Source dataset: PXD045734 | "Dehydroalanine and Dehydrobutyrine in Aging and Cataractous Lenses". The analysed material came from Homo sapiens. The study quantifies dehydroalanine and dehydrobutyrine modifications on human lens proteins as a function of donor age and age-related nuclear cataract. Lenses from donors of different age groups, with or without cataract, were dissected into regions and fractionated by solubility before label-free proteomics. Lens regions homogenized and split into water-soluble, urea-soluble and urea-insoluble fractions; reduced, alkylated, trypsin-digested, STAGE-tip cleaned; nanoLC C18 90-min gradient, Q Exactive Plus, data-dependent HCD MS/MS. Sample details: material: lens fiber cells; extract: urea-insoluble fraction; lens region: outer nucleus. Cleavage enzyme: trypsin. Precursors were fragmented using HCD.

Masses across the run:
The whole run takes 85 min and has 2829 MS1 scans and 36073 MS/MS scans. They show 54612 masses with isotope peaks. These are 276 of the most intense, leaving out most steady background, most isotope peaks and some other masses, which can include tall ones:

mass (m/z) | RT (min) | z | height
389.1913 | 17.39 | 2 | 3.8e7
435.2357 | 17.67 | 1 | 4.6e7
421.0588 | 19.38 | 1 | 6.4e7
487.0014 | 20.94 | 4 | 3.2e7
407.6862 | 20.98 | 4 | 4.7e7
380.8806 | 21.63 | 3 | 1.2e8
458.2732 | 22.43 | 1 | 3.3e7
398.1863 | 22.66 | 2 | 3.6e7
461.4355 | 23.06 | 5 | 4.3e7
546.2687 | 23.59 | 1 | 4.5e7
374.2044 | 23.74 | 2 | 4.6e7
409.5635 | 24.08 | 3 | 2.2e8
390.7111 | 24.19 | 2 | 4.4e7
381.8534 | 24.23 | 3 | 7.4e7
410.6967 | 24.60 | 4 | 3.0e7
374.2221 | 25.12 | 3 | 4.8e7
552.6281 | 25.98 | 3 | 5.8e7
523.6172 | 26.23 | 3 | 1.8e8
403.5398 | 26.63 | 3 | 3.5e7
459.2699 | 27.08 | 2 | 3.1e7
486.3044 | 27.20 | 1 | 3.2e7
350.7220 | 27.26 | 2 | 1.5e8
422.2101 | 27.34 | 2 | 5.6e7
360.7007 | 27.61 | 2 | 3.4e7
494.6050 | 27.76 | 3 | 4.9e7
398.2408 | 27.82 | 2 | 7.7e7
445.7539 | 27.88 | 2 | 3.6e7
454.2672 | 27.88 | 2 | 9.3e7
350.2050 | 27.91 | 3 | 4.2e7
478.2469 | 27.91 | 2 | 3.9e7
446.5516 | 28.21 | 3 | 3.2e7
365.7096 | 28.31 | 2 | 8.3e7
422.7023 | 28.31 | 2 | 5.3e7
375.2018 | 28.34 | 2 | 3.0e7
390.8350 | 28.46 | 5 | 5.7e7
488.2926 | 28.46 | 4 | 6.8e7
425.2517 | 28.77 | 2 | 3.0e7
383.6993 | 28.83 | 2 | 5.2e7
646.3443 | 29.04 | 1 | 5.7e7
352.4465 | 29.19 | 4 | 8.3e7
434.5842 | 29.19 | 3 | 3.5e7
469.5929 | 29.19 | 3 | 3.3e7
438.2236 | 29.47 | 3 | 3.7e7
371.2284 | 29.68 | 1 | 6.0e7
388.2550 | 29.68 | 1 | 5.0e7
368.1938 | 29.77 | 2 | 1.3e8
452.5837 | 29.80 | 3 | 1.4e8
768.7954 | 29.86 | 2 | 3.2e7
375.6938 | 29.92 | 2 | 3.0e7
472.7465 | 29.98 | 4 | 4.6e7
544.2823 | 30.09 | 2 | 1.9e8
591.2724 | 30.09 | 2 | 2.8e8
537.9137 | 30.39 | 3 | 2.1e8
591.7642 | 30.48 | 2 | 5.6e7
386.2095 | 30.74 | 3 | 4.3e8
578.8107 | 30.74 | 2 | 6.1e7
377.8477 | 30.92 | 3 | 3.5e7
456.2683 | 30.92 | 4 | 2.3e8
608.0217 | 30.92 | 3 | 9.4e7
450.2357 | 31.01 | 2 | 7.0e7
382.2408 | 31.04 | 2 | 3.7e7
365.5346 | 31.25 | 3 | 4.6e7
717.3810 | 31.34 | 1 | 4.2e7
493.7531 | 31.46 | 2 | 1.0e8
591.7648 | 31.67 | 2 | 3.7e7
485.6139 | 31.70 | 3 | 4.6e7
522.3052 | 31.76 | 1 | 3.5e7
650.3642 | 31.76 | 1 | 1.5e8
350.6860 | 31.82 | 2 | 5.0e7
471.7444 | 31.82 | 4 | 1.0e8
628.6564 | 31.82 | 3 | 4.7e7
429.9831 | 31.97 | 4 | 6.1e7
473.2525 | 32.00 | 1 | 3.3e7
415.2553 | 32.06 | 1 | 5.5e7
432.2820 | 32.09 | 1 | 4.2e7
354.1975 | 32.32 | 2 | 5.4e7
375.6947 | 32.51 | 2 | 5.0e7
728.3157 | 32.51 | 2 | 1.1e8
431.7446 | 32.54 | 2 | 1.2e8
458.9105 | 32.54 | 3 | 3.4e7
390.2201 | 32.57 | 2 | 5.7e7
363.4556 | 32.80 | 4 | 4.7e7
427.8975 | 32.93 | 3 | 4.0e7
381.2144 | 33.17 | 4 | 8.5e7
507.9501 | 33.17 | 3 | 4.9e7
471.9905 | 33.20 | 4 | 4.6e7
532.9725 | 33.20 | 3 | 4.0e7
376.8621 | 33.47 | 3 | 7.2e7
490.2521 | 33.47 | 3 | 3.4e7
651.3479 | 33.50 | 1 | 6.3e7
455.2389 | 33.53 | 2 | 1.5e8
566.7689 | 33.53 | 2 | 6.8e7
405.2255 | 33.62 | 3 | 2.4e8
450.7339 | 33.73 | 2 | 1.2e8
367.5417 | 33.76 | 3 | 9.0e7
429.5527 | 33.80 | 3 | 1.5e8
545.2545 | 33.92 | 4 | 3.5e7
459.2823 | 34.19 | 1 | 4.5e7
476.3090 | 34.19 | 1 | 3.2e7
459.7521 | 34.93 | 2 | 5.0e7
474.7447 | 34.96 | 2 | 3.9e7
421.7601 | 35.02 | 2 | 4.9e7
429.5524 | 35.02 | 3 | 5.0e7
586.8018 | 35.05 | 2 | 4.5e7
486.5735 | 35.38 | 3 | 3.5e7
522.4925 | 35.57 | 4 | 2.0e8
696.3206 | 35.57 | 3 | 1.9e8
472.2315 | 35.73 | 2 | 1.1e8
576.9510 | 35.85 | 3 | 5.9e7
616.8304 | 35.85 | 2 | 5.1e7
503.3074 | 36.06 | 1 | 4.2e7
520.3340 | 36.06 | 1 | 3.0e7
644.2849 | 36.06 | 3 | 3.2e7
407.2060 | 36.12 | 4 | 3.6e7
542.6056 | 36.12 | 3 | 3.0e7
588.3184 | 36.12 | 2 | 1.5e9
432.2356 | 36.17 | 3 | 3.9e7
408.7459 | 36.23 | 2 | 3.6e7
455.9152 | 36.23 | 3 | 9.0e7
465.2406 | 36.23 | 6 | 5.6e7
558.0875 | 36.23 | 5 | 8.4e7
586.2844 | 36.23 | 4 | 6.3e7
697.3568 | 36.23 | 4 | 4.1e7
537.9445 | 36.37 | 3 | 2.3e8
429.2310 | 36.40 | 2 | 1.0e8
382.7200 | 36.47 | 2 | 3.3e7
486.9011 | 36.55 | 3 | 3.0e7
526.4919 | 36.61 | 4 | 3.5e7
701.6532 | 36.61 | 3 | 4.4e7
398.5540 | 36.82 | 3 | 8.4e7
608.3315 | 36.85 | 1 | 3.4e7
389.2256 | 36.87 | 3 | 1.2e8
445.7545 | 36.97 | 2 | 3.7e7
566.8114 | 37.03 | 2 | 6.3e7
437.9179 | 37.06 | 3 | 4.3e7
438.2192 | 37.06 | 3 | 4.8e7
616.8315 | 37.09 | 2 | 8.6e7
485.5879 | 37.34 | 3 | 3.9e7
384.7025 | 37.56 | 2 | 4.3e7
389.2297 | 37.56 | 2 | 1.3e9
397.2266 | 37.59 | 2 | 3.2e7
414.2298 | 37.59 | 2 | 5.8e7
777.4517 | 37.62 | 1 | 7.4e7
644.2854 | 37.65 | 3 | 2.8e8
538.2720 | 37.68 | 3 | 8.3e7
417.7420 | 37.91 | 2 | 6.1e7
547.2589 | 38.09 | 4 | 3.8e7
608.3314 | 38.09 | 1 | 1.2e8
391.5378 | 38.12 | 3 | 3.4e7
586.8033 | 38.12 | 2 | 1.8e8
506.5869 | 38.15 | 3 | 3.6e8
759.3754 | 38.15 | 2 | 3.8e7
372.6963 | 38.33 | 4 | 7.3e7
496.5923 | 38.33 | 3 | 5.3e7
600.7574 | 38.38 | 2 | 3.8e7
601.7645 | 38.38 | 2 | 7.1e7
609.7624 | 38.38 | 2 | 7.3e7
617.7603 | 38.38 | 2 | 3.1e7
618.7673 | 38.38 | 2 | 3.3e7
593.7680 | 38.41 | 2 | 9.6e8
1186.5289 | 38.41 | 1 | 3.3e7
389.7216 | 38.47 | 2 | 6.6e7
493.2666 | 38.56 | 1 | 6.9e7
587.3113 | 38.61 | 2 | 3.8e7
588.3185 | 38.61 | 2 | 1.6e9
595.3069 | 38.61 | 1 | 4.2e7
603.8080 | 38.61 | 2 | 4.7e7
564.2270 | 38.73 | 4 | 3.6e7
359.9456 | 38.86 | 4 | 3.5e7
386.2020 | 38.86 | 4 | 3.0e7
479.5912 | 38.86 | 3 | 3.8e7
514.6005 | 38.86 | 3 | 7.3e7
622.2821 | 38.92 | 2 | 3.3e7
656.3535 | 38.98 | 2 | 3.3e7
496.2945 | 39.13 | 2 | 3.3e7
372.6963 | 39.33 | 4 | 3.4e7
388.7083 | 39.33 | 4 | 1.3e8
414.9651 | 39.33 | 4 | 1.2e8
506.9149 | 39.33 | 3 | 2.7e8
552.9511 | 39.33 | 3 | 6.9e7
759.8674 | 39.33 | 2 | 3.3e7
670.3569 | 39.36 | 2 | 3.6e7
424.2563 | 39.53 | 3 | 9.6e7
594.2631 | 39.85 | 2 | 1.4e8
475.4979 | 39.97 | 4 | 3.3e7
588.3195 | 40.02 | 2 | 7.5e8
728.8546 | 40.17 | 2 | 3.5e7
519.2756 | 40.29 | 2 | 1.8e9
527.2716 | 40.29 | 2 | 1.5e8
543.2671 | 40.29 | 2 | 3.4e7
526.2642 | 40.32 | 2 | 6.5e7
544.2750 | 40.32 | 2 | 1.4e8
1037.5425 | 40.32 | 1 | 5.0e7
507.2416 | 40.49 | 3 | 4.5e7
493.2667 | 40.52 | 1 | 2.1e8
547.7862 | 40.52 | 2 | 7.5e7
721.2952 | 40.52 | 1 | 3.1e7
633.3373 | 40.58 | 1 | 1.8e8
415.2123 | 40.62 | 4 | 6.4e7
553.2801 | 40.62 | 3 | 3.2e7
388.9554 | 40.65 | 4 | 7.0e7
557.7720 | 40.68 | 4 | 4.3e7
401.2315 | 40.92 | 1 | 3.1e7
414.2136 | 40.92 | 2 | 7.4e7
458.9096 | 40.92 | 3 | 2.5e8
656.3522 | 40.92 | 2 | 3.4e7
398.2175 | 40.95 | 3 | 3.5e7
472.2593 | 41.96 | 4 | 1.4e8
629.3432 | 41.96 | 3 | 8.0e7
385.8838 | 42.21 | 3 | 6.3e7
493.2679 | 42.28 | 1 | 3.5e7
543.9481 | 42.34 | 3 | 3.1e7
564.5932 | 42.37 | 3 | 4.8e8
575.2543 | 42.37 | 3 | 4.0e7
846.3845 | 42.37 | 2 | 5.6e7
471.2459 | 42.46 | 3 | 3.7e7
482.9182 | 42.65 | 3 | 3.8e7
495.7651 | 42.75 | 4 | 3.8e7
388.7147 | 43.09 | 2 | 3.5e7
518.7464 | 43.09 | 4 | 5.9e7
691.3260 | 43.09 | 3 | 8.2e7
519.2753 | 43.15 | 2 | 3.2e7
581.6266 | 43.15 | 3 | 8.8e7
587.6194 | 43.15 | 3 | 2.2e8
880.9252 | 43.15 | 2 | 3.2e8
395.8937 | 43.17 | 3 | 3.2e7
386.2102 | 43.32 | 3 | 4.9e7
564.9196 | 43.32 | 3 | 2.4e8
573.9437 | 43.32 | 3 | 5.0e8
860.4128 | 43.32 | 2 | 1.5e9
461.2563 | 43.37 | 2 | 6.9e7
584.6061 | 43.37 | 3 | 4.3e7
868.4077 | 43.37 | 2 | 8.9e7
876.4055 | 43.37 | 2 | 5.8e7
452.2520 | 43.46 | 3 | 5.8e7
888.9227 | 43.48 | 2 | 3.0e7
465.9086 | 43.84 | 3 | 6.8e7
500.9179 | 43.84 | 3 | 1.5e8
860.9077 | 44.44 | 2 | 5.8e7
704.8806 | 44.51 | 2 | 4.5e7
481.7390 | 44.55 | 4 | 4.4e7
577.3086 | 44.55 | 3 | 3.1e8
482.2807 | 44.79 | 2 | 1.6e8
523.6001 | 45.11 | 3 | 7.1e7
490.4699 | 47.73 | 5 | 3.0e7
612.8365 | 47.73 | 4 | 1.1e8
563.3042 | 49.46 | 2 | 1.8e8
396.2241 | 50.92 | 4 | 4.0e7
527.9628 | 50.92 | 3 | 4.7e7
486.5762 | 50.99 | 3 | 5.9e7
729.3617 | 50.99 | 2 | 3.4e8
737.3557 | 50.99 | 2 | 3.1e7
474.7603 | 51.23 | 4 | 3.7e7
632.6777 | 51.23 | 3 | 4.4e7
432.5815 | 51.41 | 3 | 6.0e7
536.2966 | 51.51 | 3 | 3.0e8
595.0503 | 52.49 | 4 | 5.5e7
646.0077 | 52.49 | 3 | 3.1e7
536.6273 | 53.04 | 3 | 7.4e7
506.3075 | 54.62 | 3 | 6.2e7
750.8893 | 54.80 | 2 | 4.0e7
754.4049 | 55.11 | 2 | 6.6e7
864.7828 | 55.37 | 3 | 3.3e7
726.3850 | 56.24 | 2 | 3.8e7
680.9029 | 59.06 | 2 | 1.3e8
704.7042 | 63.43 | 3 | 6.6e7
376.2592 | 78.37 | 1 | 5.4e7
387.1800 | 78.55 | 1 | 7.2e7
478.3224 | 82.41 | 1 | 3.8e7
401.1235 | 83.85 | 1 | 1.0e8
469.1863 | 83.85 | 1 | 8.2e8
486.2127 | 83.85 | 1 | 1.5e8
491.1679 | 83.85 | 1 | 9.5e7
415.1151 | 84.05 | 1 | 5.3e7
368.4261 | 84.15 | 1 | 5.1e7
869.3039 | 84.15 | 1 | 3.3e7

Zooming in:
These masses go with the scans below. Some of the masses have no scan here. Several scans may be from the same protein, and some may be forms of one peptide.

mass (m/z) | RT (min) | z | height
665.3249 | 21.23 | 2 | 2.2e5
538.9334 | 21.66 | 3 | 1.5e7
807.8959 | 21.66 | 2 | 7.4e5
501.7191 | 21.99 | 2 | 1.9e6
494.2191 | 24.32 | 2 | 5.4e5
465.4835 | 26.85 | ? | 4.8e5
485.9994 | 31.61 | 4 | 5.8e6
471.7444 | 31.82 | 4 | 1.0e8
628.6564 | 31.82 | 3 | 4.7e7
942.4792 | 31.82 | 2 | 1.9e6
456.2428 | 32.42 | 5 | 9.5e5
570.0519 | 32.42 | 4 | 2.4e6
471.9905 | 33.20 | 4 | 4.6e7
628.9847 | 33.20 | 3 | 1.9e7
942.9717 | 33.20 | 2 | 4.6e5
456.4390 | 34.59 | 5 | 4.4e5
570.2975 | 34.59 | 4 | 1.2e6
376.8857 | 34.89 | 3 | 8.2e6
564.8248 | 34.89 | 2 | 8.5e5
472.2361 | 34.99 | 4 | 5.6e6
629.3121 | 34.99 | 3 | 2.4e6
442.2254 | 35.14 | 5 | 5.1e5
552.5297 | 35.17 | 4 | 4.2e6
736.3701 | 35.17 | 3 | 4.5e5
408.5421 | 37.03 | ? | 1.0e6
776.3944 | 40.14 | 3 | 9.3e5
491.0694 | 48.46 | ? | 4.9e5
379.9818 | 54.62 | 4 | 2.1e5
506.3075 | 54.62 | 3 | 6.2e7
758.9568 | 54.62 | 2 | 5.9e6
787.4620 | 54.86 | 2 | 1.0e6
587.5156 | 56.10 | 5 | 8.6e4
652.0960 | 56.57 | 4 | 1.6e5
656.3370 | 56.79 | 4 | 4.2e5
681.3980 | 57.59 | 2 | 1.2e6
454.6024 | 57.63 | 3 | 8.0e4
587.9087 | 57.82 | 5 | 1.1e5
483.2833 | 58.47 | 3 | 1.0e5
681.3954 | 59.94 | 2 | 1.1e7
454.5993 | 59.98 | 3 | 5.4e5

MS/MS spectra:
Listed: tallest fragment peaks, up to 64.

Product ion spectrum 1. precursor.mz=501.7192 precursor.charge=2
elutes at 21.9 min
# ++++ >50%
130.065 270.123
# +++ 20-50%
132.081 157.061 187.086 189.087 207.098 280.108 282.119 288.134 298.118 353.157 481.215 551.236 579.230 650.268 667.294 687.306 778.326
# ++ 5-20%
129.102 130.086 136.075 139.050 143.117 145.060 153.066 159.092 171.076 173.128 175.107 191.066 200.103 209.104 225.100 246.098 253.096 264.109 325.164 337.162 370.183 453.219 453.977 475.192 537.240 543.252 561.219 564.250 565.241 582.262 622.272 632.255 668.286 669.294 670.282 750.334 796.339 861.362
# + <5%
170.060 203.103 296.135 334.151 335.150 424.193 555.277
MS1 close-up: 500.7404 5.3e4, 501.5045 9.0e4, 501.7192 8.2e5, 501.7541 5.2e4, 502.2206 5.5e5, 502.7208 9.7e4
Sequence: EWGSHAQTS (99%)
Protein: Beta-crystallin A3 (CRYBA1, P05813)
Identified fragments:
298.118 → b2-H2O
579.230 → b5-H2O
650.268 → b6-H2O
207.098 → y2
778.326 → b7-H2O
353.157 → internal GSHA
282.119 → internal GSH
288.134 → a2
687.306 → y7
189.087 → y2-H2O
669.294 → y7-H2O
159.092 → immonium W
670.282 → y7-NH3
264.109 → internal GSH-H2O
337.162 → internal HAQ
543.252 → y5
796.339 → b7
424.193 → internal SHAQ
296.135 → internal SHA

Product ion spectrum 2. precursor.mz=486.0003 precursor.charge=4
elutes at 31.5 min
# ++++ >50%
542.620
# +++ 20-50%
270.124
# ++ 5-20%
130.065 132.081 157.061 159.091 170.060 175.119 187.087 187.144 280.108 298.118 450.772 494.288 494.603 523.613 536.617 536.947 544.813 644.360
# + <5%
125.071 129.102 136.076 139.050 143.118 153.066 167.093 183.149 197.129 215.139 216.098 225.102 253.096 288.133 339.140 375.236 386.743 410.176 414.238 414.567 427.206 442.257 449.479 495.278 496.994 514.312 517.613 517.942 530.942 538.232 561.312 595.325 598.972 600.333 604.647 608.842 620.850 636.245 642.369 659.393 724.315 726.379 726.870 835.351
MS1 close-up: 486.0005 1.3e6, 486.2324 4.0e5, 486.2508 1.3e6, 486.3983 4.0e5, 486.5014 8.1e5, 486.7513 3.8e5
Sequence: EWGSH[Carbamidomethyl]AQTSQIQSIRR (55%) / [Carbamidomethyl]-EWGSHAQTSQIQSIRR (15%)
Protein: Beta-crystallin A3 (CRYBA1, P05813), if the peptide is right
Identified fragments (top candidate):
542.620 → y14+++
523.613 → y13+++
175.119 → y1
544.813 → y9++
298.118 → b2-H2O
494.288 → y8++
644.360 → y11++
494.603 → y12+++
159.091 → immonium W
450.772 → y7++
386.743 → y6++
642.369 → y5-NH3
604.647 → y15+++
288.133 → a2
608.842 → y10++
514.312 → y4-NH3
339.140 → internal GSH[Carbamidomethyl]
442.257 → y7-NH3++
216.098 → internal SQ
410.176 → internal GSH[Carbamidomethyl]A
659.393 → y5
835.351 → b7-H2O
600.333 → y10-NH3++

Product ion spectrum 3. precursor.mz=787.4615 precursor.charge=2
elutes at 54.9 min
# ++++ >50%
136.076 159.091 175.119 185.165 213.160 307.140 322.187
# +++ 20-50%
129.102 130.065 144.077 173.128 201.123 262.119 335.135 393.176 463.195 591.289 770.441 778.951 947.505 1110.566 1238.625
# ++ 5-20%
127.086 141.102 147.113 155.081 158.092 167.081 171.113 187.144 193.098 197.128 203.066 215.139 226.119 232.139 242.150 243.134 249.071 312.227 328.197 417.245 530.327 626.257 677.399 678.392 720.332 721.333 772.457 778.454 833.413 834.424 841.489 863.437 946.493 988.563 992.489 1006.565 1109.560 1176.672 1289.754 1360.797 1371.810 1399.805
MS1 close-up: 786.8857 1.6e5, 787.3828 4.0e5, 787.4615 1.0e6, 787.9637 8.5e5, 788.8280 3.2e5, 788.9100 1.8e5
Sequence: [Carbamidomethyl]-RALGISSVFLQGLR (75%)
Protein: Phakinin (BFSP2, Q13515), if the peptide is right
Identified fragments:
175.119 → y1
778.951 → precursor-NH3++
158.092 → y1-NH3
1176.672 → y11
1289.754 → y12
778.454 → precursor-H2O++
1006.565 → y9
1399.805 → b13
1360.797 → y13
988.563 → b9
841.489 → b8
1371.810 → a13
328.197 → y3-NH3

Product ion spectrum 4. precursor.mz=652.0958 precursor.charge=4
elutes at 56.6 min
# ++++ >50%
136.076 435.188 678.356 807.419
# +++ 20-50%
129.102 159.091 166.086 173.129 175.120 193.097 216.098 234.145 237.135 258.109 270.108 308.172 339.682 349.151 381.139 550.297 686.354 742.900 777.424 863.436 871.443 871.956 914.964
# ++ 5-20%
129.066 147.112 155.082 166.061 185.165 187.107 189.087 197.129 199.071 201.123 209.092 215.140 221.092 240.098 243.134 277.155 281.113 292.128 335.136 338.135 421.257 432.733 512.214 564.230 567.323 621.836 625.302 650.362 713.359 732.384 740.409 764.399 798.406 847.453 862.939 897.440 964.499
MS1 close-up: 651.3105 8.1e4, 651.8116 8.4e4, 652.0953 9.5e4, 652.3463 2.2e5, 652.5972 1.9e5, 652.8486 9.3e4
Sequence: VHALEQVSQELETQLRMHLESK (99%)
Protein: Phakinin (BFSP2, Q13515)
Identified fragments:
678.356 → b6
807.419 → y13++
914.964 → y15++
742.900 → y12++
550.297 → b5
686.354 → y11++
129.102 → y1-H2O
777.424 → b7
234.145 → y2
863.436 → y14-NH3++ isotope
871.443 → y14++
237.135 → b2
308.172 → b3
339.682 → b6++
798.406 → y13-H2O++
862.939 → y14-NH3++
621.836 → y10++
421.257 → b4
147.112 → y1
432.733 → b8++
964.499 → y16++
650.362 → a6

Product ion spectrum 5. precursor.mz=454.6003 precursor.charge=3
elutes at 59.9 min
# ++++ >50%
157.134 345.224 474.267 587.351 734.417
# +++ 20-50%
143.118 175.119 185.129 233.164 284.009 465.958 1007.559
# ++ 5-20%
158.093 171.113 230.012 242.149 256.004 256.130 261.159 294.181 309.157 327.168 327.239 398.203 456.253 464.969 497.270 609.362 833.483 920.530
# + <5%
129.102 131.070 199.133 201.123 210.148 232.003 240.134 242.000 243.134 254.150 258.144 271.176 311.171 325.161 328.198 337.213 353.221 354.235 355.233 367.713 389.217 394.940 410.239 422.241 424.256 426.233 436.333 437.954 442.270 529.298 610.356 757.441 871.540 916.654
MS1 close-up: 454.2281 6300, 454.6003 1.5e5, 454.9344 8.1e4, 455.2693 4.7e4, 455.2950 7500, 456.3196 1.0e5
Sequence: ALGISSVFLQ[Deamidated]GLR (99%)
Protein: Phakinin (BFSP2, Q13515)
Identified fragments:
474.267 → y4
587.351 → y5
345.224 → y3
157.134 → a2
734.417 → y6
143.118 → internal LG-CO
175.119 → y1
233.164 → internal FL-CO
185.129 → b2
1007.559 → y9
171.113 → internal LG
242.149 → b3
158.093 → y1-NH3
833.483 → y7
456.253 → y4-H2O
327.239 → a4
920.530 → y8
294.181 → y5++
261.159 → internal FL
243.134 → internal LQ[Deamidated]
328.198 → y3-NH3
355.233 → b4
529.298 → b6
610.356 → b7-H2O
240.134 → internal GIS-H2O
271.176 → y2-NH3
367.713 → y6++
258.144 → internal GIS
424.256 → b5-H2O
442.270 → b5
201.123 → internal IS

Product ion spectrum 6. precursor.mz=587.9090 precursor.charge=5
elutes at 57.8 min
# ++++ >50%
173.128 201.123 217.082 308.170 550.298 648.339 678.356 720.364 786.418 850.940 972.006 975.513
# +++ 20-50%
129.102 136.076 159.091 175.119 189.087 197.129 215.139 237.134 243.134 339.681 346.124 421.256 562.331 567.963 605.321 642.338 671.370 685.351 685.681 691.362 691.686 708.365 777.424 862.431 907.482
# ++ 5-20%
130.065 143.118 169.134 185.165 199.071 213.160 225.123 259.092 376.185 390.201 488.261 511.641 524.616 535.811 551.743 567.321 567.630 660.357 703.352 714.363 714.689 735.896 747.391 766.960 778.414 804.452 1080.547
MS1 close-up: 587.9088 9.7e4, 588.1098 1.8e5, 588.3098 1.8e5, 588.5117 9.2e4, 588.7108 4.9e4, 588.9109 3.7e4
Sequence: VHALEQVSQELETQ[Deamidated]LRMHLESKATR as its M+1 isotope (75%) / VHALEQVSQ[Deamidated]ELETQ[Deamidated]LRMHLESKATR (15%)
Protein: Phakinin (BFSP2, Q13515)
Identified fragments (top candidate):
678.356 → b6
850.940 → y14++
217.082 → internal ES
972.006 → y16++
550.298 → b5
648.339 → y16+++
786.418 → y13++
308.170 → b3
189.087 → internal ES-CO
907.482 → y15++
237.134 → b2
421.256 → b4
605.321 → y15+++
215.139 → internal LE-CO
175.119 → y1
671.370 → y11++
777.424 → b7
562.331 → y5
567.963 → y14+++ isotope
243.134 → internal LE
339.681 → b6++
524.616 → y13+++
804.452 → y7
199.071 → internal ES-H2O
735.896 → y12++
567.630 → y14+++
225.123 → internal LE-H2O

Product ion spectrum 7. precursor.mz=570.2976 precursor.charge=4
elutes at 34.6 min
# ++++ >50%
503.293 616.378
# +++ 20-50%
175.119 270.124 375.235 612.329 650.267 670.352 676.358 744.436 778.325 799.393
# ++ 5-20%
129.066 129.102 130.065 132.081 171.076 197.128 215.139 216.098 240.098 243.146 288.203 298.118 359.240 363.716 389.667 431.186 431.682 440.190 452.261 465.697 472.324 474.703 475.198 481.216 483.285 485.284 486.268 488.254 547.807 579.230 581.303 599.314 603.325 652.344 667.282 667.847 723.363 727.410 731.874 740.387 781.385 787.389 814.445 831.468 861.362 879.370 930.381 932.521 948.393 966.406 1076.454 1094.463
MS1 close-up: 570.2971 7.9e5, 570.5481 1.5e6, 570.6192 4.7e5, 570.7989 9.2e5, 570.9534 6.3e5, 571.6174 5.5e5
Sequence: EIRAEAEQQQ[Deamidated]Q[Deamidated]ERAHLLAR (95%)
Protein: Phakinin (BFSP2, Q13515)
Identified fragments:
175.119 → y1
612.329 → y10++
676.358 → y11++
799.393 → b7
670.352 → b6
547.807 → y9++
731.874 → y12-NH3++
667.847 → y11-NH3++
652.344 → b6-H2O
581.303 → b5-H2O
599.314 → b5
483.285 → y8++
740.387 → y12++
359.240 → y3
472.324 → y4
603.325 → y10-H2O++
215.139 → a2
452.261 → b4-H2O
781.385 → b7-H2O

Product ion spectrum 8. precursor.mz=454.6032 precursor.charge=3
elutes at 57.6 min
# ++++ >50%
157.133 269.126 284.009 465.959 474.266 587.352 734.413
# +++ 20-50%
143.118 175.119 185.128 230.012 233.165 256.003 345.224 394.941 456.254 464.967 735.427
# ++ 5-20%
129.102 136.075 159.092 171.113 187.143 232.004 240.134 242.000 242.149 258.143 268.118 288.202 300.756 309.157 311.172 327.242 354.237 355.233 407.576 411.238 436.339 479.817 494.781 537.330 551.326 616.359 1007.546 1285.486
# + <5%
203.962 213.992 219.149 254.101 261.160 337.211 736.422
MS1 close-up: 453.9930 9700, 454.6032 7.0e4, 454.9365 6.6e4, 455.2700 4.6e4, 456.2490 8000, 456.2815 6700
The same precursor as scan 5, but 2 min earlier. Recurring here: scan 5's b3, b4, y1, y3, y4, y5, y6 and y9.
Sequence: ALGISSVFLQ[Deamidated]GLR (99%)
Protein: Phakinin (BFSP2, Q13515)
Identified fragments:
474.266 → y4
587.352 → y5
157.133 → a2
734.413 → y6
175.119 → y1
456.254 → y4-H2O
345.224 → y3
185.128 → b2
1007.546 → y9
258.143 → internal GIS
240.134 → internal GIS-H2O
242.149 → b3
288.202 → y2
355.233 → b4

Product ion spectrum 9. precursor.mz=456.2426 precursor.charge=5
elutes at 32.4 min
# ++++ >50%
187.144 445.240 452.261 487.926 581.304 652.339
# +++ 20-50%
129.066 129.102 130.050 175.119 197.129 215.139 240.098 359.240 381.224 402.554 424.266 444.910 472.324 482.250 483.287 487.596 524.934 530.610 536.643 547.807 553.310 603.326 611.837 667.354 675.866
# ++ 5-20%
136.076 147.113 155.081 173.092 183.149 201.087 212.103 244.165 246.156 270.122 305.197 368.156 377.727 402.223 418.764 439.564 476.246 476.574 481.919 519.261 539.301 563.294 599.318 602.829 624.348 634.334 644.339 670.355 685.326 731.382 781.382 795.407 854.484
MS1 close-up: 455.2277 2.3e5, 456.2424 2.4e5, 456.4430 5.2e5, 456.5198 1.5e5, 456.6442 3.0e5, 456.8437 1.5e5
Compared with scan 7, the neutral mass is about 0.98 Da lighter. The peaks in common include that scan's b5, b6, y1, y3, y4, y8++ and y9++. Shifted by that mass, divided by the ion's charge: scan 7's y10++ to 611.837, y11++ to 675.866.
Sequence: EIRAEAEQQQQ[Deamidated]ERAHLLAR (95%)
Protein: Phakinin (BFSP2, Q13515)
Identified fragments:
581.304 → b5-H2O
452.261 → b4-H2O
652.339 → b6-H2O
611.837 → y10++
547.807 → y9++
472.324 → y4
175.119 → y1
359.240 → y3
483.287 → y8++
381.224 → b3-H2O
675.866 → y11++
215.139 → a2
667.354 → y11-NH3++
603.326 → y10-NH3++
418.764 → y7++
781.382 → b7-H2O
201.087 → internal AE
173.092 → internal AE-CO
246.156 → y2
731.382 → y12-NH3++
599.318 → b5
795.407 → y13-H2O++
602.829 → y10-H2O++
670.355 → b6
305.197 → y5++

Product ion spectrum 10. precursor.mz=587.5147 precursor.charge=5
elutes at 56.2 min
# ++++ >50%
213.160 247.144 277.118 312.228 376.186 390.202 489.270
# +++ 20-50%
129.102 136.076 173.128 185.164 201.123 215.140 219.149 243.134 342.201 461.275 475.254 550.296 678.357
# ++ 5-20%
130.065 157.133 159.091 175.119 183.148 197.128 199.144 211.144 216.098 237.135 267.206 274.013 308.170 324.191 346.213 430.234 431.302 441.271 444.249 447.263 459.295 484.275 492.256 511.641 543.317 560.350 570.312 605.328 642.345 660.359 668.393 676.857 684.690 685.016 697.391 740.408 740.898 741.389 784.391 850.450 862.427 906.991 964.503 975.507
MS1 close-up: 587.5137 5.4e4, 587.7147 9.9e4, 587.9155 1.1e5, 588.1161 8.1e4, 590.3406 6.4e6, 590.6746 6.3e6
Compared with scan 4, this peptide measures about 328.18 Da heavier. Recurring here: scan 4's b2, b3, b5 and b6. Moved by the same mass, divided by the ion's charge: scan 4's y11++ to 850.450 (y14++ here), y12++ to 906.991 (y15++ here).
Sequence: VHALEQVSQELETQLRMHLESKATR (90%)
Protein: Phakinin (BFSP2, Q13515)
Identified fragments:
678.357 → b6
550.296 → b5
175.119 → y1
308.170 → b3
850.450 → y14++
237.135 → b2
906.991 → y15++

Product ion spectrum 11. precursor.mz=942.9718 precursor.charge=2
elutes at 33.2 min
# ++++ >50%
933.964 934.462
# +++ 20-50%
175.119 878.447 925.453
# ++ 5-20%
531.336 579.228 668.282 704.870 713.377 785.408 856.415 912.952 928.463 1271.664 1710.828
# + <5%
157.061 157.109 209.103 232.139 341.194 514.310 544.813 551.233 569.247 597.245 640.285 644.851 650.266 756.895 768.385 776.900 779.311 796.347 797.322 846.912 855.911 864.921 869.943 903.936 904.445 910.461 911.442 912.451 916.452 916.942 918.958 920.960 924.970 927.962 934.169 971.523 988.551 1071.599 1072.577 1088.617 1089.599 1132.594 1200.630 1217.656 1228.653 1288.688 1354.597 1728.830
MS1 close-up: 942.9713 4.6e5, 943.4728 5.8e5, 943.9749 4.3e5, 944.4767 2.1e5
Sequence: EWGSHAQTSQIQ[Deamidated]SIRR (65%) / EWGSHAQTSQ[Deamidated]IQSIRR (30%)
Protein: Beta-crystallin A3 (CRYBA1, P05813)
Identified fragments (top candidate):
934.462 → precursor-NH3++
933.964 → precursor-H2O++
175.119 → y1
878.447 → y15++
1710.828 → b15
713.377 → y12++
785.408 → y14++
704.870 → y12-NH3++
1271.664 → y11-NH3
579.228 → b5-H2O
668.282 → b6
531.336 → y4
569.247 → a5
756.895 → y13++
1200.630 → y10-NH3
1071.599 → y9-H2O
1288.688 → y11
597.245 → b5
776.900 → y14-NH3++
1072.577 → y9-NH3
650.266 → b6-H2O
869.943 → y15-NH3++
157.109 → y1-H2O
640.285 → a6
514.310 → y4-NH3
971.523 → y8-NH3
855.911 → b15++
1354.597 → b12
779.311 → b7-NH3
644.851 → y11++
1089.599 → y9
1217.656 → y10
988.551 → y8
209.103 → internal HA
846.912 → b15-H2O++

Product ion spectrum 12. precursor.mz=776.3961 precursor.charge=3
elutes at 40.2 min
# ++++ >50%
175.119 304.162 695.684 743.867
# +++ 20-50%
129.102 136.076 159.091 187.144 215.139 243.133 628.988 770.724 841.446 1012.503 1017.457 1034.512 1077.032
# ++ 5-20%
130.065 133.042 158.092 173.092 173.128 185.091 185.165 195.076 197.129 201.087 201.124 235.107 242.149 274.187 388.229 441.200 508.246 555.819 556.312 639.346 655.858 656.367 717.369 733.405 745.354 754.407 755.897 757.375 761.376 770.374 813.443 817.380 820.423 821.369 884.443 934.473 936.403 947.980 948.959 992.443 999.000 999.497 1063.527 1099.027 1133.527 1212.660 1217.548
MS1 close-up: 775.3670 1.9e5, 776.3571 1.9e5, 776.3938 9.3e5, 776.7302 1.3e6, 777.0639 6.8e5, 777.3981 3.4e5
Sequence: LEAELREIRAEAEQ[Deamidated]QQQER (50%) / LEAELREIRAEAEQQQQ[Deamidated]ER (30%) / LEAELREIRAEAEQQ[Deamidated]QQER (5%)
Protein: Phakinin (BFSP2, Q13515)
Identified fragments (top candidate):
175.119 → y1
743.867 → y12++
695.684 → y17+++
304.162 → y2
1012.503 → b17++
215.139 → a2
841.446 → b7
1034.512 → y17-NH3++
243.133 → b2
770.724 → precursor-NH3+++
1077.032 → b18++
1017.457 → y8
755.897 → b13++
655.858 → b11++
158.092 → y1-NH3
999.497 → y16-NH3++ isotope
770.374 → precursor-H2O+++
817.380 → y6
1099.027 → y18-NH3++
201.087 → internal EA
1217.548 → y10
813.443 → a7
820.423 → b14++
173.092 → internal EA-CO
555.819 → b9++
934.473 → y15-NH3++
999.000 → y16-NH3++
884.443 → b15++

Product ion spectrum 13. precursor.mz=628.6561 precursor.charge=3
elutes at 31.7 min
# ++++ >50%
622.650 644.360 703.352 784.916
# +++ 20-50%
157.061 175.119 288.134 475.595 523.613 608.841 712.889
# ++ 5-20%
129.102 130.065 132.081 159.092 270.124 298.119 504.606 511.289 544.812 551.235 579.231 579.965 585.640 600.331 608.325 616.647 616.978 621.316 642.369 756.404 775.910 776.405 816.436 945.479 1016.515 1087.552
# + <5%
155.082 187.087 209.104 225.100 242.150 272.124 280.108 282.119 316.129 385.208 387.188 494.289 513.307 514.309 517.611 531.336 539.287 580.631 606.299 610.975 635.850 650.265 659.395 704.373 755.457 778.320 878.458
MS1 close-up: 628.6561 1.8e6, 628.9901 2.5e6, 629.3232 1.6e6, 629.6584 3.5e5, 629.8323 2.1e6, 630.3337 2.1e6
Sequence: EWGSHAQTSQIQSIRR (99%)
Protein: Beta-crystallin A3 (CRYBA1, P05813)
Identified fragments:
622.650 → precursor-H2O+++
784.916 → y14++
644.360 → y11++
712.889 → y12++
608.841 → y10++
288.134 → a2
523.613 → y14+++
175.119 → y1
298.119 → b2-H2O
585.640 → y15+++
756.404 → y13++
544.812 → y9++
504.606 → y13+++
579.231 → b5-H2O
776.405 → y14-NH3++
642.369 → y5-NH3
159.092 → immonium W
600.331 → y10-NH3++
775.910 → y14-H2O++
282.119 → internal GSH
494.289 → y8++
514.309 → y4-NH3
704.373 → y12-NH3++
225.100 → internal SH
650.265 → b6-H2O
755.457 → y6-NH3
635.850 → y11-NH3++
242.150 → internal QI
316.129 → b2
659.395 → y5
531.336 → y4
209.104 → internal HA
778.320 → b7-H2O

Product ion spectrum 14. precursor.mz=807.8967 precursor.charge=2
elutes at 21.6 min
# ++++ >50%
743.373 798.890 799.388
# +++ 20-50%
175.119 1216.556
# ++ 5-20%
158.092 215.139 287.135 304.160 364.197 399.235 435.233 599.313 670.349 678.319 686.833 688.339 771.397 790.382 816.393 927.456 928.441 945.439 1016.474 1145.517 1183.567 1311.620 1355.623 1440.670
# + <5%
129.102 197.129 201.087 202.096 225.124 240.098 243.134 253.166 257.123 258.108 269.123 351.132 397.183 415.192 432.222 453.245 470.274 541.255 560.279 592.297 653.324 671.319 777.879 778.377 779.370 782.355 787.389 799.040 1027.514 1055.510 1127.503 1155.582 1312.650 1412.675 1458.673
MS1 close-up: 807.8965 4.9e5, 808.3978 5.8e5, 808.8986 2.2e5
Against scan 9, this peptide measures about 662.40 Da lighter. The peaks in common include scan 9's b5, b6 and y1.
Sequence: EIRAEAEQQQQER (99%)
Protein: Phakinin (BFSP2, Q13515)
Identified fragments:
743.373 → y12++
799.388 → b7
798.890 → precursor-H2O++
175.119 → y1
1216.556 → y10
816.393 → y6
1016.474 → y8
399.235 → b3
215.139 → a2
599.313 → b5
1440.670 → b12
927.456 → b8
1145.517 → y9
678.319 → y11-NH3++
945.439 → y7
686.833 → y11++
1183.567 → b10
304.160 → y2
670.349 → b6
287.135 → y2-NH3
771.397 → a7
158.092 → y1-NH3
1355.623 → y11-NH3
688.339 → y5
1311.620 → b11
432.222 → y3
1055.510 → b9
225.124 → b2-H2O
1412.675 → a12
592.297 → b10++
1155.582 → a10
258.108 → internal EQ
560.279 → y4
453.245 → b4-NH3
1027.514 → a9
243.134 → b2
201.087 → internal AE
470.274 → b4
1127.503 → y9-H2O
653.324 → b6-NH3
257.123 → internal QQ
240.098 → internal EQ-H2O
671.319 → y5-NH3
415.192 → y3-NH3

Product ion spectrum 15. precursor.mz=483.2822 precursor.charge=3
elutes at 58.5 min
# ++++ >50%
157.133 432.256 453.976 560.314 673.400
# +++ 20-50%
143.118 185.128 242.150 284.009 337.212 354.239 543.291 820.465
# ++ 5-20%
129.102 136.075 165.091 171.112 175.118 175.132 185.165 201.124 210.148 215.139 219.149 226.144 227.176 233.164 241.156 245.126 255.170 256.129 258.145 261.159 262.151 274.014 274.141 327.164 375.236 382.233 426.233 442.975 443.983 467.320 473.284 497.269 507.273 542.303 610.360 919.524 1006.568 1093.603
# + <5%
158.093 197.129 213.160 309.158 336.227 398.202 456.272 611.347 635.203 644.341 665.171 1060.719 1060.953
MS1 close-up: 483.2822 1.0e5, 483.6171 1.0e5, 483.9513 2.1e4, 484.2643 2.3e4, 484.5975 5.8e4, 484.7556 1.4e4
Relative to scan 8, this peptide measures about 86.04 Da heavier. The peaks in common include that scan's b2 and b3. Shifted by that mass: scan 8's y4 to 560.314 (y5 here), y5 to 673.400 (y6 here), y6 to 820.465 (y7 here), y9 to 1093.603 (y10 here).
Sequence: ALGISSVFLQGLRS (99%)
Protein: Phakinin (BFSP2, Q13515)
Identified fragments:
560.314 → y5
432.256 → y4
157.133 → a2
673.400 → y6
820.465 → y7
143.118 → internal LG-CO
185.128 → b2
543.291 → y5-NH3
242.150 → b3
171.112 → internal LG
1093.603 → y10
262.151 → y2
233.164 → internal FL-CO
542.303 → y5-H2O
261.159 → internal FL
245.126 → y2-NH3
201.124 → internal IS
610.360 → b7-H2O
375.236 → y3
258.145 → internal GIS
1006.568 → y9
274.141 → internal SSV
256.129 → internal SSV-H2O

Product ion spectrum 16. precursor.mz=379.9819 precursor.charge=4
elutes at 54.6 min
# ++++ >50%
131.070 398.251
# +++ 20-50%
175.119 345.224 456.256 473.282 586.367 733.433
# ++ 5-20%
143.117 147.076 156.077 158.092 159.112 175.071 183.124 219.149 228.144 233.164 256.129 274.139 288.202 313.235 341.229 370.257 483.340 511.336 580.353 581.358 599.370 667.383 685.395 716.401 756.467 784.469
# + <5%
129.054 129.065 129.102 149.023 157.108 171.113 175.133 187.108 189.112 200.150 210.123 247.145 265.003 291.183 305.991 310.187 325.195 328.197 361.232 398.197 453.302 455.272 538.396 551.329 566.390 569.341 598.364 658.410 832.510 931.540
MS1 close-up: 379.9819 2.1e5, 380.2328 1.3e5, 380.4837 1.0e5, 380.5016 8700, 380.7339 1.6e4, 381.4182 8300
Relative to scan 8, this peptide measures about 155.11 Da heavier. The peaks in common include scan 8's y1, y2 and y3.
Sequence: RALGISSVFLQGLR (99%)
Protein: Phakinin (BFSP2, Q13515)
Identified fragments:
398.251 → b4
345.224 → y3
733.433 → y6
473.282 → y4
175.119 → y1
586.367 → y5
456.256 → y4-NH3
511.336 → b5
483.340 → a5
370.257 → a4
256.129 → internal SSV-H2O
784.469 → b8
685.395 → b7
159.112 → internal SV-CO
667.383 → b7-H2O
158.092 → y1-NH3
228.144 → b2
274.139 → internal SSV
313.235 → a3
143.117 → internal LG-CO
580.353 → b6-H2O
219.149 → internal VF-CO
147.076 → internal SS-CO
175.071 → internal SS
756.467 → a8
288.202 → y2
341.229 → b3
716.401 → y6-NH3
598.364 → b6
832.510 → y7
328.197 → y3-NH3
455.272 → y4-H2O
247.145 → internal VF
157.108 → y1-H2O
569.341 → y5-NH3
200.150 → a2
551.329 → y10-H2O++
171.113 → internal LG
931.540 → b9
187.108 → internal SV

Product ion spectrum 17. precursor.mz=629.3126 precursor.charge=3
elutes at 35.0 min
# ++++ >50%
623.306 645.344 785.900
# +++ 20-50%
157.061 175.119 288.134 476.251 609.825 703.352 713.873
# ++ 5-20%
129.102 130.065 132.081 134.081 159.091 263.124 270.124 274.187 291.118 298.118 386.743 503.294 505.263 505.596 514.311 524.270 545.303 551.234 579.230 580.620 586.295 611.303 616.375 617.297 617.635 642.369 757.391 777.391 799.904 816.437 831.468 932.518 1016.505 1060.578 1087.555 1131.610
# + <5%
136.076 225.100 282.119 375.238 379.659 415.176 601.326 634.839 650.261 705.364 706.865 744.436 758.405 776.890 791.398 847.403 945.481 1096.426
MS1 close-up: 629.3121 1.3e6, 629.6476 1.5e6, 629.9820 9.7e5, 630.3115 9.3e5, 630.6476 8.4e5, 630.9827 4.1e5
Relative to scan 13, this peptide measures about 1.97 Da heavier. The peaks in common include scan 13's y1. Shifted by that mass, divided by the ion's charge: scan 13's y10++ to 609.825, y11++ to 645.344, y12++ to 713.873, y13++ to 757.391, y13+++ to 505.263.
Sequence: EWGSHAQ[Deamidated]TSQ[Deamidated]IQSIRR (95%)
Protein: Beta-crystallin A3 (CRYBA1, P05813)
Identified fragments:
623.306 → precursor-H2O+++
785.900 → y14++
645.344 → y11++
175.119 → y1
713.873 → y12++
288.134 → a2
609.825 → y10++
524.270 → y14+++
586.295 → y15+++
298.118 → b2-H2O
386.743 → y6++
757.391 → y13++
545.303 → y9++
159.091 → immonium W
505.596 → y13+++ isotope
579.230 → b5-H2O
777.391 → y14-NH3++
505.263 → y13+++
514.311 → y4-NH3
642.369 → y5-NH3
282.119 → internal GSH
650.261 → b6-H2O
1096.426 → b10-H2O
776.890 → y14-H2O++
225.100 → internal SH
705.364 → y12-NH3++
847.403 → b15-H2O++

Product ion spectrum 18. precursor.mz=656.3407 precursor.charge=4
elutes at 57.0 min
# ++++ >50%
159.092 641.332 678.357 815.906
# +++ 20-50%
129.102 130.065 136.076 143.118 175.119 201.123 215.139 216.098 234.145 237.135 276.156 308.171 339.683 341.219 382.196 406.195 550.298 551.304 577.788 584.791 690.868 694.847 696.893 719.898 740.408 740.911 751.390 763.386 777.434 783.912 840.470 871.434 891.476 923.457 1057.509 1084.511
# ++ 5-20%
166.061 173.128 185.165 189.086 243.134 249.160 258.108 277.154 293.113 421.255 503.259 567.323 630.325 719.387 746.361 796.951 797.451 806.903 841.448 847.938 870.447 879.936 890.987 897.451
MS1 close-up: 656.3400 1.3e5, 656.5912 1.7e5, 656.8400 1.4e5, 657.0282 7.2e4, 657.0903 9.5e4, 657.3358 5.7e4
Compared with scan 4, the neutral mass is about 16.98 Da heavier. Shared peaks include scan 4's b2, b3, b4, b5, b6, b6++, b7 and y2. Moved by the same mass, divided by the ion's charge: scan 4's y10++ to 630.325, y11++ to 694.847, y12++ to 751.390, y13++ to 815.906, y14++ to 879.936.
Sequence: VHALEQVSQELETQ[Deamidated]LRM[Oxidation]HLESK (75%) / VHALEQVSQELETQ[Deamidated]LRMH[Oxidation]LESK (15%)
Protein: Phakinin (BFSP2, Q13515)
Identified fragments (top candidate):
678.357 → b6
815.906 → y13++
923.457 → y15++
751.390 → y12++
871.434 → y14-NH3++
129.102 → y1-H2O
550.298 → b5
234.145 → y2
237.135 → b2
308.171 → b3
339.683 → b6++
783.912 → y13-CH4SO++
777.434 → b7
694.847 → y11++
421.255 → b4
719.387 → y12-CH4SO++
806.903 → y13-H2O++
630.325 → y10++
879.936 → y14++
847.938 → y14-CH4SO++

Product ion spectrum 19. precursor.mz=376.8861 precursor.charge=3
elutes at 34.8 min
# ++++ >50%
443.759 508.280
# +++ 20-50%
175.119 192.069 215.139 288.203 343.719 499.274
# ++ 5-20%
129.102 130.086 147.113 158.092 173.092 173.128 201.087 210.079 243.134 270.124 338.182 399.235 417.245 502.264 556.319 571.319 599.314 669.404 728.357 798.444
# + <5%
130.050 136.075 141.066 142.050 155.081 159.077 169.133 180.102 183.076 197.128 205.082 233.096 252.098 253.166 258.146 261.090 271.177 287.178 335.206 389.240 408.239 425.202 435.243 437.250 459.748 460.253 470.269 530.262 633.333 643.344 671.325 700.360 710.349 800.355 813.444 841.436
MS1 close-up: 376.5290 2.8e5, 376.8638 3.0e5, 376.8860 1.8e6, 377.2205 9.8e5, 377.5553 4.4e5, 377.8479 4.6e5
Sequence: LEAELREIR (99%)
Protein: Phakinin (BFSP2, Q13515)
Identified fragments:
508.280 → y8++
443.759 → y7++
288.203 → y2
343.719 → y5++
215.139 → a2
175.119 → y1
499.274 → y8-H2O++
669.404 → y5-NH3
173.092 → internal EA-CO
556.319 → y4-NH3
201.087 → internal EA
243.134 → b2
399.235 → y3-H2O
417.245 → y3
798.444 → y6-NH3
158.092 → y1-NH3
183.076 → internal EA-H2O
435.243 → y7-NH3++
408.239 → y6++
335.206 → y5-NH3++
841.436 → b7
287.178 → y4++
813.444 → a7
425.202 → b4-H2O
271.177 → y2-NH3
470.269 → internal AELR

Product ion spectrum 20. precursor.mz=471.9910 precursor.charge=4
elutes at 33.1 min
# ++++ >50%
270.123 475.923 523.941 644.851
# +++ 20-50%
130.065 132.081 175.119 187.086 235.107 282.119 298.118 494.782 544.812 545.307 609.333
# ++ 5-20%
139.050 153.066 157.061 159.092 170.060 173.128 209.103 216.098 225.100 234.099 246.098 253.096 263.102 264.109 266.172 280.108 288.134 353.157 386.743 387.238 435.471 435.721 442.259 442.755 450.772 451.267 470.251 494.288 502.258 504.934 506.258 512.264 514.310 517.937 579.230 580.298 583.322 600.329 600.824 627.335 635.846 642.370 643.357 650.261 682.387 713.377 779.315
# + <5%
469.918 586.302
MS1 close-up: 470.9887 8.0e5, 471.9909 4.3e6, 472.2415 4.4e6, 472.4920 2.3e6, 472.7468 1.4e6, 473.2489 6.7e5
Against scan 17, the neutral mass is about 0.98 Da lighter. The peaks in common include that scan's y1 and y6++. Moved by the same mass, divided by the ion's charge: scan 17's y9++ to 544.812, y10++ to 609.333, y11++ to 644.851, y12++ to 713.377, y13+++ to 504.934.
Sequence: EWGSHAQ[Deamidated]TSQIQSIRR (85%) / EWGSHAQTSQ[Deamidated]IQSIRR (10%)
Protein: Beta-crystallin A3 (CRYBA1, P05813)
Identified fragments (top candidate):
644.851 → y11++
523.941 → y14+++
475.923 → y12+++
609.333 → y10++
282.119 → internal GSH
544.812 → y9++
175.119 → y1
298.118 → b2-H2O
225.100 → internal SH
159.092 → immonium W
494.288 → y8++
264.109 → internal GSH-H2O
386.743 → y6++
504.934 → y13+++
600.824 → y10-NH3++
353.157 → internal GSHA
635.846 → y11-H2O++
288.134 → a2
450.772 → y7++
442.259 → y7-NH3++
209.103 → internal HA
600.329 → y10-H2O++
642.370 → y5-NH3
514.310 → y4-NH3
579.230 → b5-H2O
650.261 → b6-H2O
713.377 → y12++
216.098 → internal SQ
779.315 → b7-H2O
266.172 → y4++

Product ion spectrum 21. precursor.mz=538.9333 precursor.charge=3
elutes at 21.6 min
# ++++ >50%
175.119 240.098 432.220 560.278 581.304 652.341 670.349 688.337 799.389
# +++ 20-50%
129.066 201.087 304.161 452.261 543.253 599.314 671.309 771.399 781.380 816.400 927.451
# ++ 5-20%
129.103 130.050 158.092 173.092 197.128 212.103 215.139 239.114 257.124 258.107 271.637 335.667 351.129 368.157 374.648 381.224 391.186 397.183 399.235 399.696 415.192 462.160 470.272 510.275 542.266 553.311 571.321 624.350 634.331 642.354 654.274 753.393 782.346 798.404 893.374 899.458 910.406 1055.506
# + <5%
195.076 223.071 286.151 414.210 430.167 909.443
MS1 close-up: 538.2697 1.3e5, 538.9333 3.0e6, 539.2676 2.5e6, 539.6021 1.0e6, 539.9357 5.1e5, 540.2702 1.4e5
Same neutral mass as scan 14, in a different charge state and at about the same time. Recurring here: scan 14's b8, b9, y1, y2, y3, y4, y5 and y6.
Sequence: EIRAEAEQQQQER (99%)
Protein: Phakinin (BFSP2, Q13515)
Identified fragments:
799.389 → b7
560.278 → y4
688.337 → y5
670.349 → b6
432.220 → y3
581.304 → b5-H2O
240.098 → internal EQ-H2O
652.341 → b6-H2O
175.119 → y1
599.314 → b5
671.309 → y5-NH3
304.161 → y2
816.400 → y6
927.451 → b8
543.253 → y4-NH3
781.380 → b7-H2O
452.261 → b4-H2O
771.399 → a7
201.087 → internal AE
399.696 → y6-H2O++
215.139 → a2
415.192 → y3-NH3
642.354 → a6
335.667 → y5-H2O++
542.266 → y4-H2O
257.124 → internal QQ
571.321 → a5
399.235 → b3
173.092 → internal AE-CO
470.272 → b4
899.458 → a8
271.637 → y4-H2O++
1055.506 → b9
258.107 → internal EQ
381.224 → b3-H2O
158.092 → y1-NH3
286.151 → y2-H2O
909.443 → b8-H2O
414.210 → y3-H2O

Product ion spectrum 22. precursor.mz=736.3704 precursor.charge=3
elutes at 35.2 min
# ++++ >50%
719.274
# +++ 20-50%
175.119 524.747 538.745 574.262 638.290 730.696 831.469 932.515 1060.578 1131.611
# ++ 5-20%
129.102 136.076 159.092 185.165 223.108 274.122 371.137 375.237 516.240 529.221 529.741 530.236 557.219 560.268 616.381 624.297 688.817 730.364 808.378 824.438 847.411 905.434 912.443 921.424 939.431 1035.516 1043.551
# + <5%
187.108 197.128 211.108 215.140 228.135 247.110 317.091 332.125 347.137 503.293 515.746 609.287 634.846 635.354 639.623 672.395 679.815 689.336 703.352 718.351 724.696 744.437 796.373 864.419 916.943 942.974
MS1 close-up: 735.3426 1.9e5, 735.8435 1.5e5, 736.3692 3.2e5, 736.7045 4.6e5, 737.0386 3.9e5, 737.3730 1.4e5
Sequence: HWREWGSHAQTSQIQSIR (99%)
Protein: Beta-crystallin A3 (CRYBA1, P05813)
Identified fragments:
175.119 → y1
730.696 → precursor-NH3+++
932.515 → y8
574.262 → b9++
1060.578 → y9
538.745 → b8++
831.469 → y7
638.290 → b10++
1131.611 → y10
730.364 → precursor-H2O+++
688.817 → b11++
921.424 → b7-H2O
375.237 → y3
159.092 → immonium W
939.431 → b7
616.381 → y5
1043.551 → y9-NH3
1035.516 → y17++
530.236 → b8-NH3++
529.741 → b8-H2O++
609.287 → b4
916.943 → b15++
796.373 → b13++
503.293 → y4
744.437 → y6
679.815 → b11-H2O++
634.846 → y11++
864.419 → y15++

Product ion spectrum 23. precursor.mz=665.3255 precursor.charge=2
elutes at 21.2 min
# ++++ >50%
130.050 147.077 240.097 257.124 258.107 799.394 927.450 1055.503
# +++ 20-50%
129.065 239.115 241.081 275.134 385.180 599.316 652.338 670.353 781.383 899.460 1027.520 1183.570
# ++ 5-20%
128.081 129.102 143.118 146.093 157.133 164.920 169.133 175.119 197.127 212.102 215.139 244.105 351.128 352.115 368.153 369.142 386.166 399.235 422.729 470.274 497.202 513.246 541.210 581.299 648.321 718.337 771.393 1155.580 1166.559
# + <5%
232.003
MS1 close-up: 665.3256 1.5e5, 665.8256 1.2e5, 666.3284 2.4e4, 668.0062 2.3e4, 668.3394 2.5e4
Relative to scan 21, this peptide measures about 285.14 Da lighter. Shared peaks include that scan's b3, b4, b5, b6, b7, b8 and b9. Shifted by that mass: that scan's y3 to 147.077 (y1 here), y4 to 275.134 (y2 here).
Sequence: EIRAEAEQQQQ (99%)
Protein: Phakinin (BFSP2, Q13515)
Identified fragments:
799.394 → b7
147.077 → y1
257.124 → y2-H2O
927.450 → b8
258.107 → y2-NH3
1055.503 → b9
130.050 → y1-NH3
1027.520 → a9
670.353 → b6
599.316 → b5
1183.570 → b10
385.180 → y3-H2O
781.383 → b7-H2O
899.460 → a8
652.338 → b6-H2O
275.134 → y2
129.065 → y1-H2O
1155.580 → a10
215.139 → a2
399.235 → b3
386.166 → y3-NH3
581.299 → b5-H2O
470.274 → b4

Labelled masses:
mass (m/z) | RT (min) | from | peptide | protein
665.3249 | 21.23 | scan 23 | EIRAEAEQQQQ | BFSP2
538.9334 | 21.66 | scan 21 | EIRAEAEQQQQER | BFSP2
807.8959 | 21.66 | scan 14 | EIRAEAEQQQQER | BFSP2
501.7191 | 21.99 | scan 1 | EWGSHAQTS | CRYBA1
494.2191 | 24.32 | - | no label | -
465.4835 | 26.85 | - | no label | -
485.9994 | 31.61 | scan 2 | EWGSH[Carbamidomethyl]AQTSQIQSIRR (uncertain) | CRYBA1, if the peptide is right
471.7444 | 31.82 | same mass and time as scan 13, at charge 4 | EWGSHAQTSQIQSIRR | CRYBA1
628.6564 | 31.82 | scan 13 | EWGSHAQTSQIQSIRR | CRYBA1
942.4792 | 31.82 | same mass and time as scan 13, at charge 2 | EWGSHAQTSQIQSIRR | CRYBA1
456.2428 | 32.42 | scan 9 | EIRAEAEQQQQ[Deamidated]ERAHLLAR | BFSP2
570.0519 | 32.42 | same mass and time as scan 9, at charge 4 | EIRAEAEQQQQ[Deamidated]ERAHLLAR | BFSP2
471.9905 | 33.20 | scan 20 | EWGSHAQ[Deamidated]TSQIQSIRR (site uncertain) | CRYBA1
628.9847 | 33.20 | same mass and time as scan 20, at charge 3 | EWGSHAQ[Deamidated]TSQIQSIRR (site uncertain) | CRYBA1
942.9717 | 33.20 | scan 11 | EWGSHAQTSQIQ[Deamidated]SIRR (site uncertain) | CRYBA1
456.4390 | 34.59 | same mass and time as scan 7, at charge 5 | EIRAEAEQQQ[Deamidated]Q[Deamidated]ERAHLLAR | BFSP2
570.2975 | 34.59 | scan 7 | EIRAEAEQQQ[Deamidated]Q[Deamidated]ERAHLLAR | BFSP2
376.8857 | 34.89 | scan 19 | LEAELREIR | BFSP2
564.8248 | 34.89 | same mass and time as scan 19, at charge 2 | LEAELREIR | BFSP2
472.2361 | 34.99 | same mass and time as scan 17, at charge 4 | EWGSHAQ[Deamidated]TSQ[Deamidated]IQSIRR | CRYBA1
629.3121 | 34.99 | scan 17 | EWGSHAQ[Deamidated]TSQ[Deamidated]IQSIRR | CRYBA1
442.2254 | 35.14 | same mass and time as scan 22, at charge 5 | HWREWGSHAQTSQIQSIR | CRYBA1
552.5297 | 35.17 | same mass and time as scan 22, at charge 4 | HWREWGSHAQTSQIQSIR | CRYBA1
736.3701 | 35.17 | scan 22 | HWREWGSHAQTSQIQSIR | CRYBA1
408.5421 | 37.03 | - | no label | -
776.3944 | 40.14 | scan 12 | LEAELREIRAEAEQ[Deamidated]QQQER (site uncertain) | BFSP2
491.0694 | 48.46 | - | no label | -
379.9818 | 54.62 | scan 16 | RALGISSVFLQGLR | BFSP2
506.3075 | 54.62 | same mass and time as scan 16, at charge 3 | RALGISSVFLQGLR | BFSP2
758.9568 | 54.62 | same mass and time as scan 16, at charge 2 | RALGISSVFLQGLR | BFSP2
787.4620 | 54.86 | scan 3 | [Carbamidomethyl]-RALGISSVFLQGLR (uncertain) | BFSP2, if the peptide is right
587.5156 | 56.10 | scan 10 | VHALEQVSQELETQLRMHLESKATR | BFSP2
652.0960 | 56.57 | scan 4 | VHALEQVSQELETQLRMHLESK | BFSP2
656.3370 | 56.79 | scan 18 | VHALEQVSQELETQ[Deamidated]LRM[Oxidation]HLESK (site uncertain) | BFSP2
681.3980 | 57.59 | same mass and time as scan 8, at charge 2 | ALGISSVFLQ[Deamidated]GLR | BFSP2
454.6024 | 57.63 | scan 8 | ALGISSVFLQ[Deamidated]GLR | BFSP2
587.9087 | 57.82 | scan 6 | VHALEQVSQELETQ[Deamidated]LRMHLESKATR as its M+1 isotope (uncertain) | BFSP2
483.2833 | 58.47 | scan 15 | ALGISSVFLQGLRS | BFSP2
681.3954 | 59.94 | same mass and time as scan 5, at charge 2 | ALGISSVFLQ[Deamidated]GLR | BFSP2
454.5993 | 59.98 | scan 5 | ALGISSVFLQ[Deamidated]GLR | BFSP2

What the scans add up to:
- Scans 1, 11, 13, 17, 20 and 22: 3 peptides of Beta-crystallin A3 (CRYBA1, P05813). These scans cover residues 194-212 of its 215 residues. Scan 2 may belong here too.
- Scans 4, 5, 6, 7, 8, 9, 10, 12, 14, 15, 16, 18, 19, 21 and 23: 10 peptides of Phakinin (BFSP2, Q13515). These scans cover residues 76-90, 122-146 and 370-394 of its 415 residues. Scan 3 may belong here too.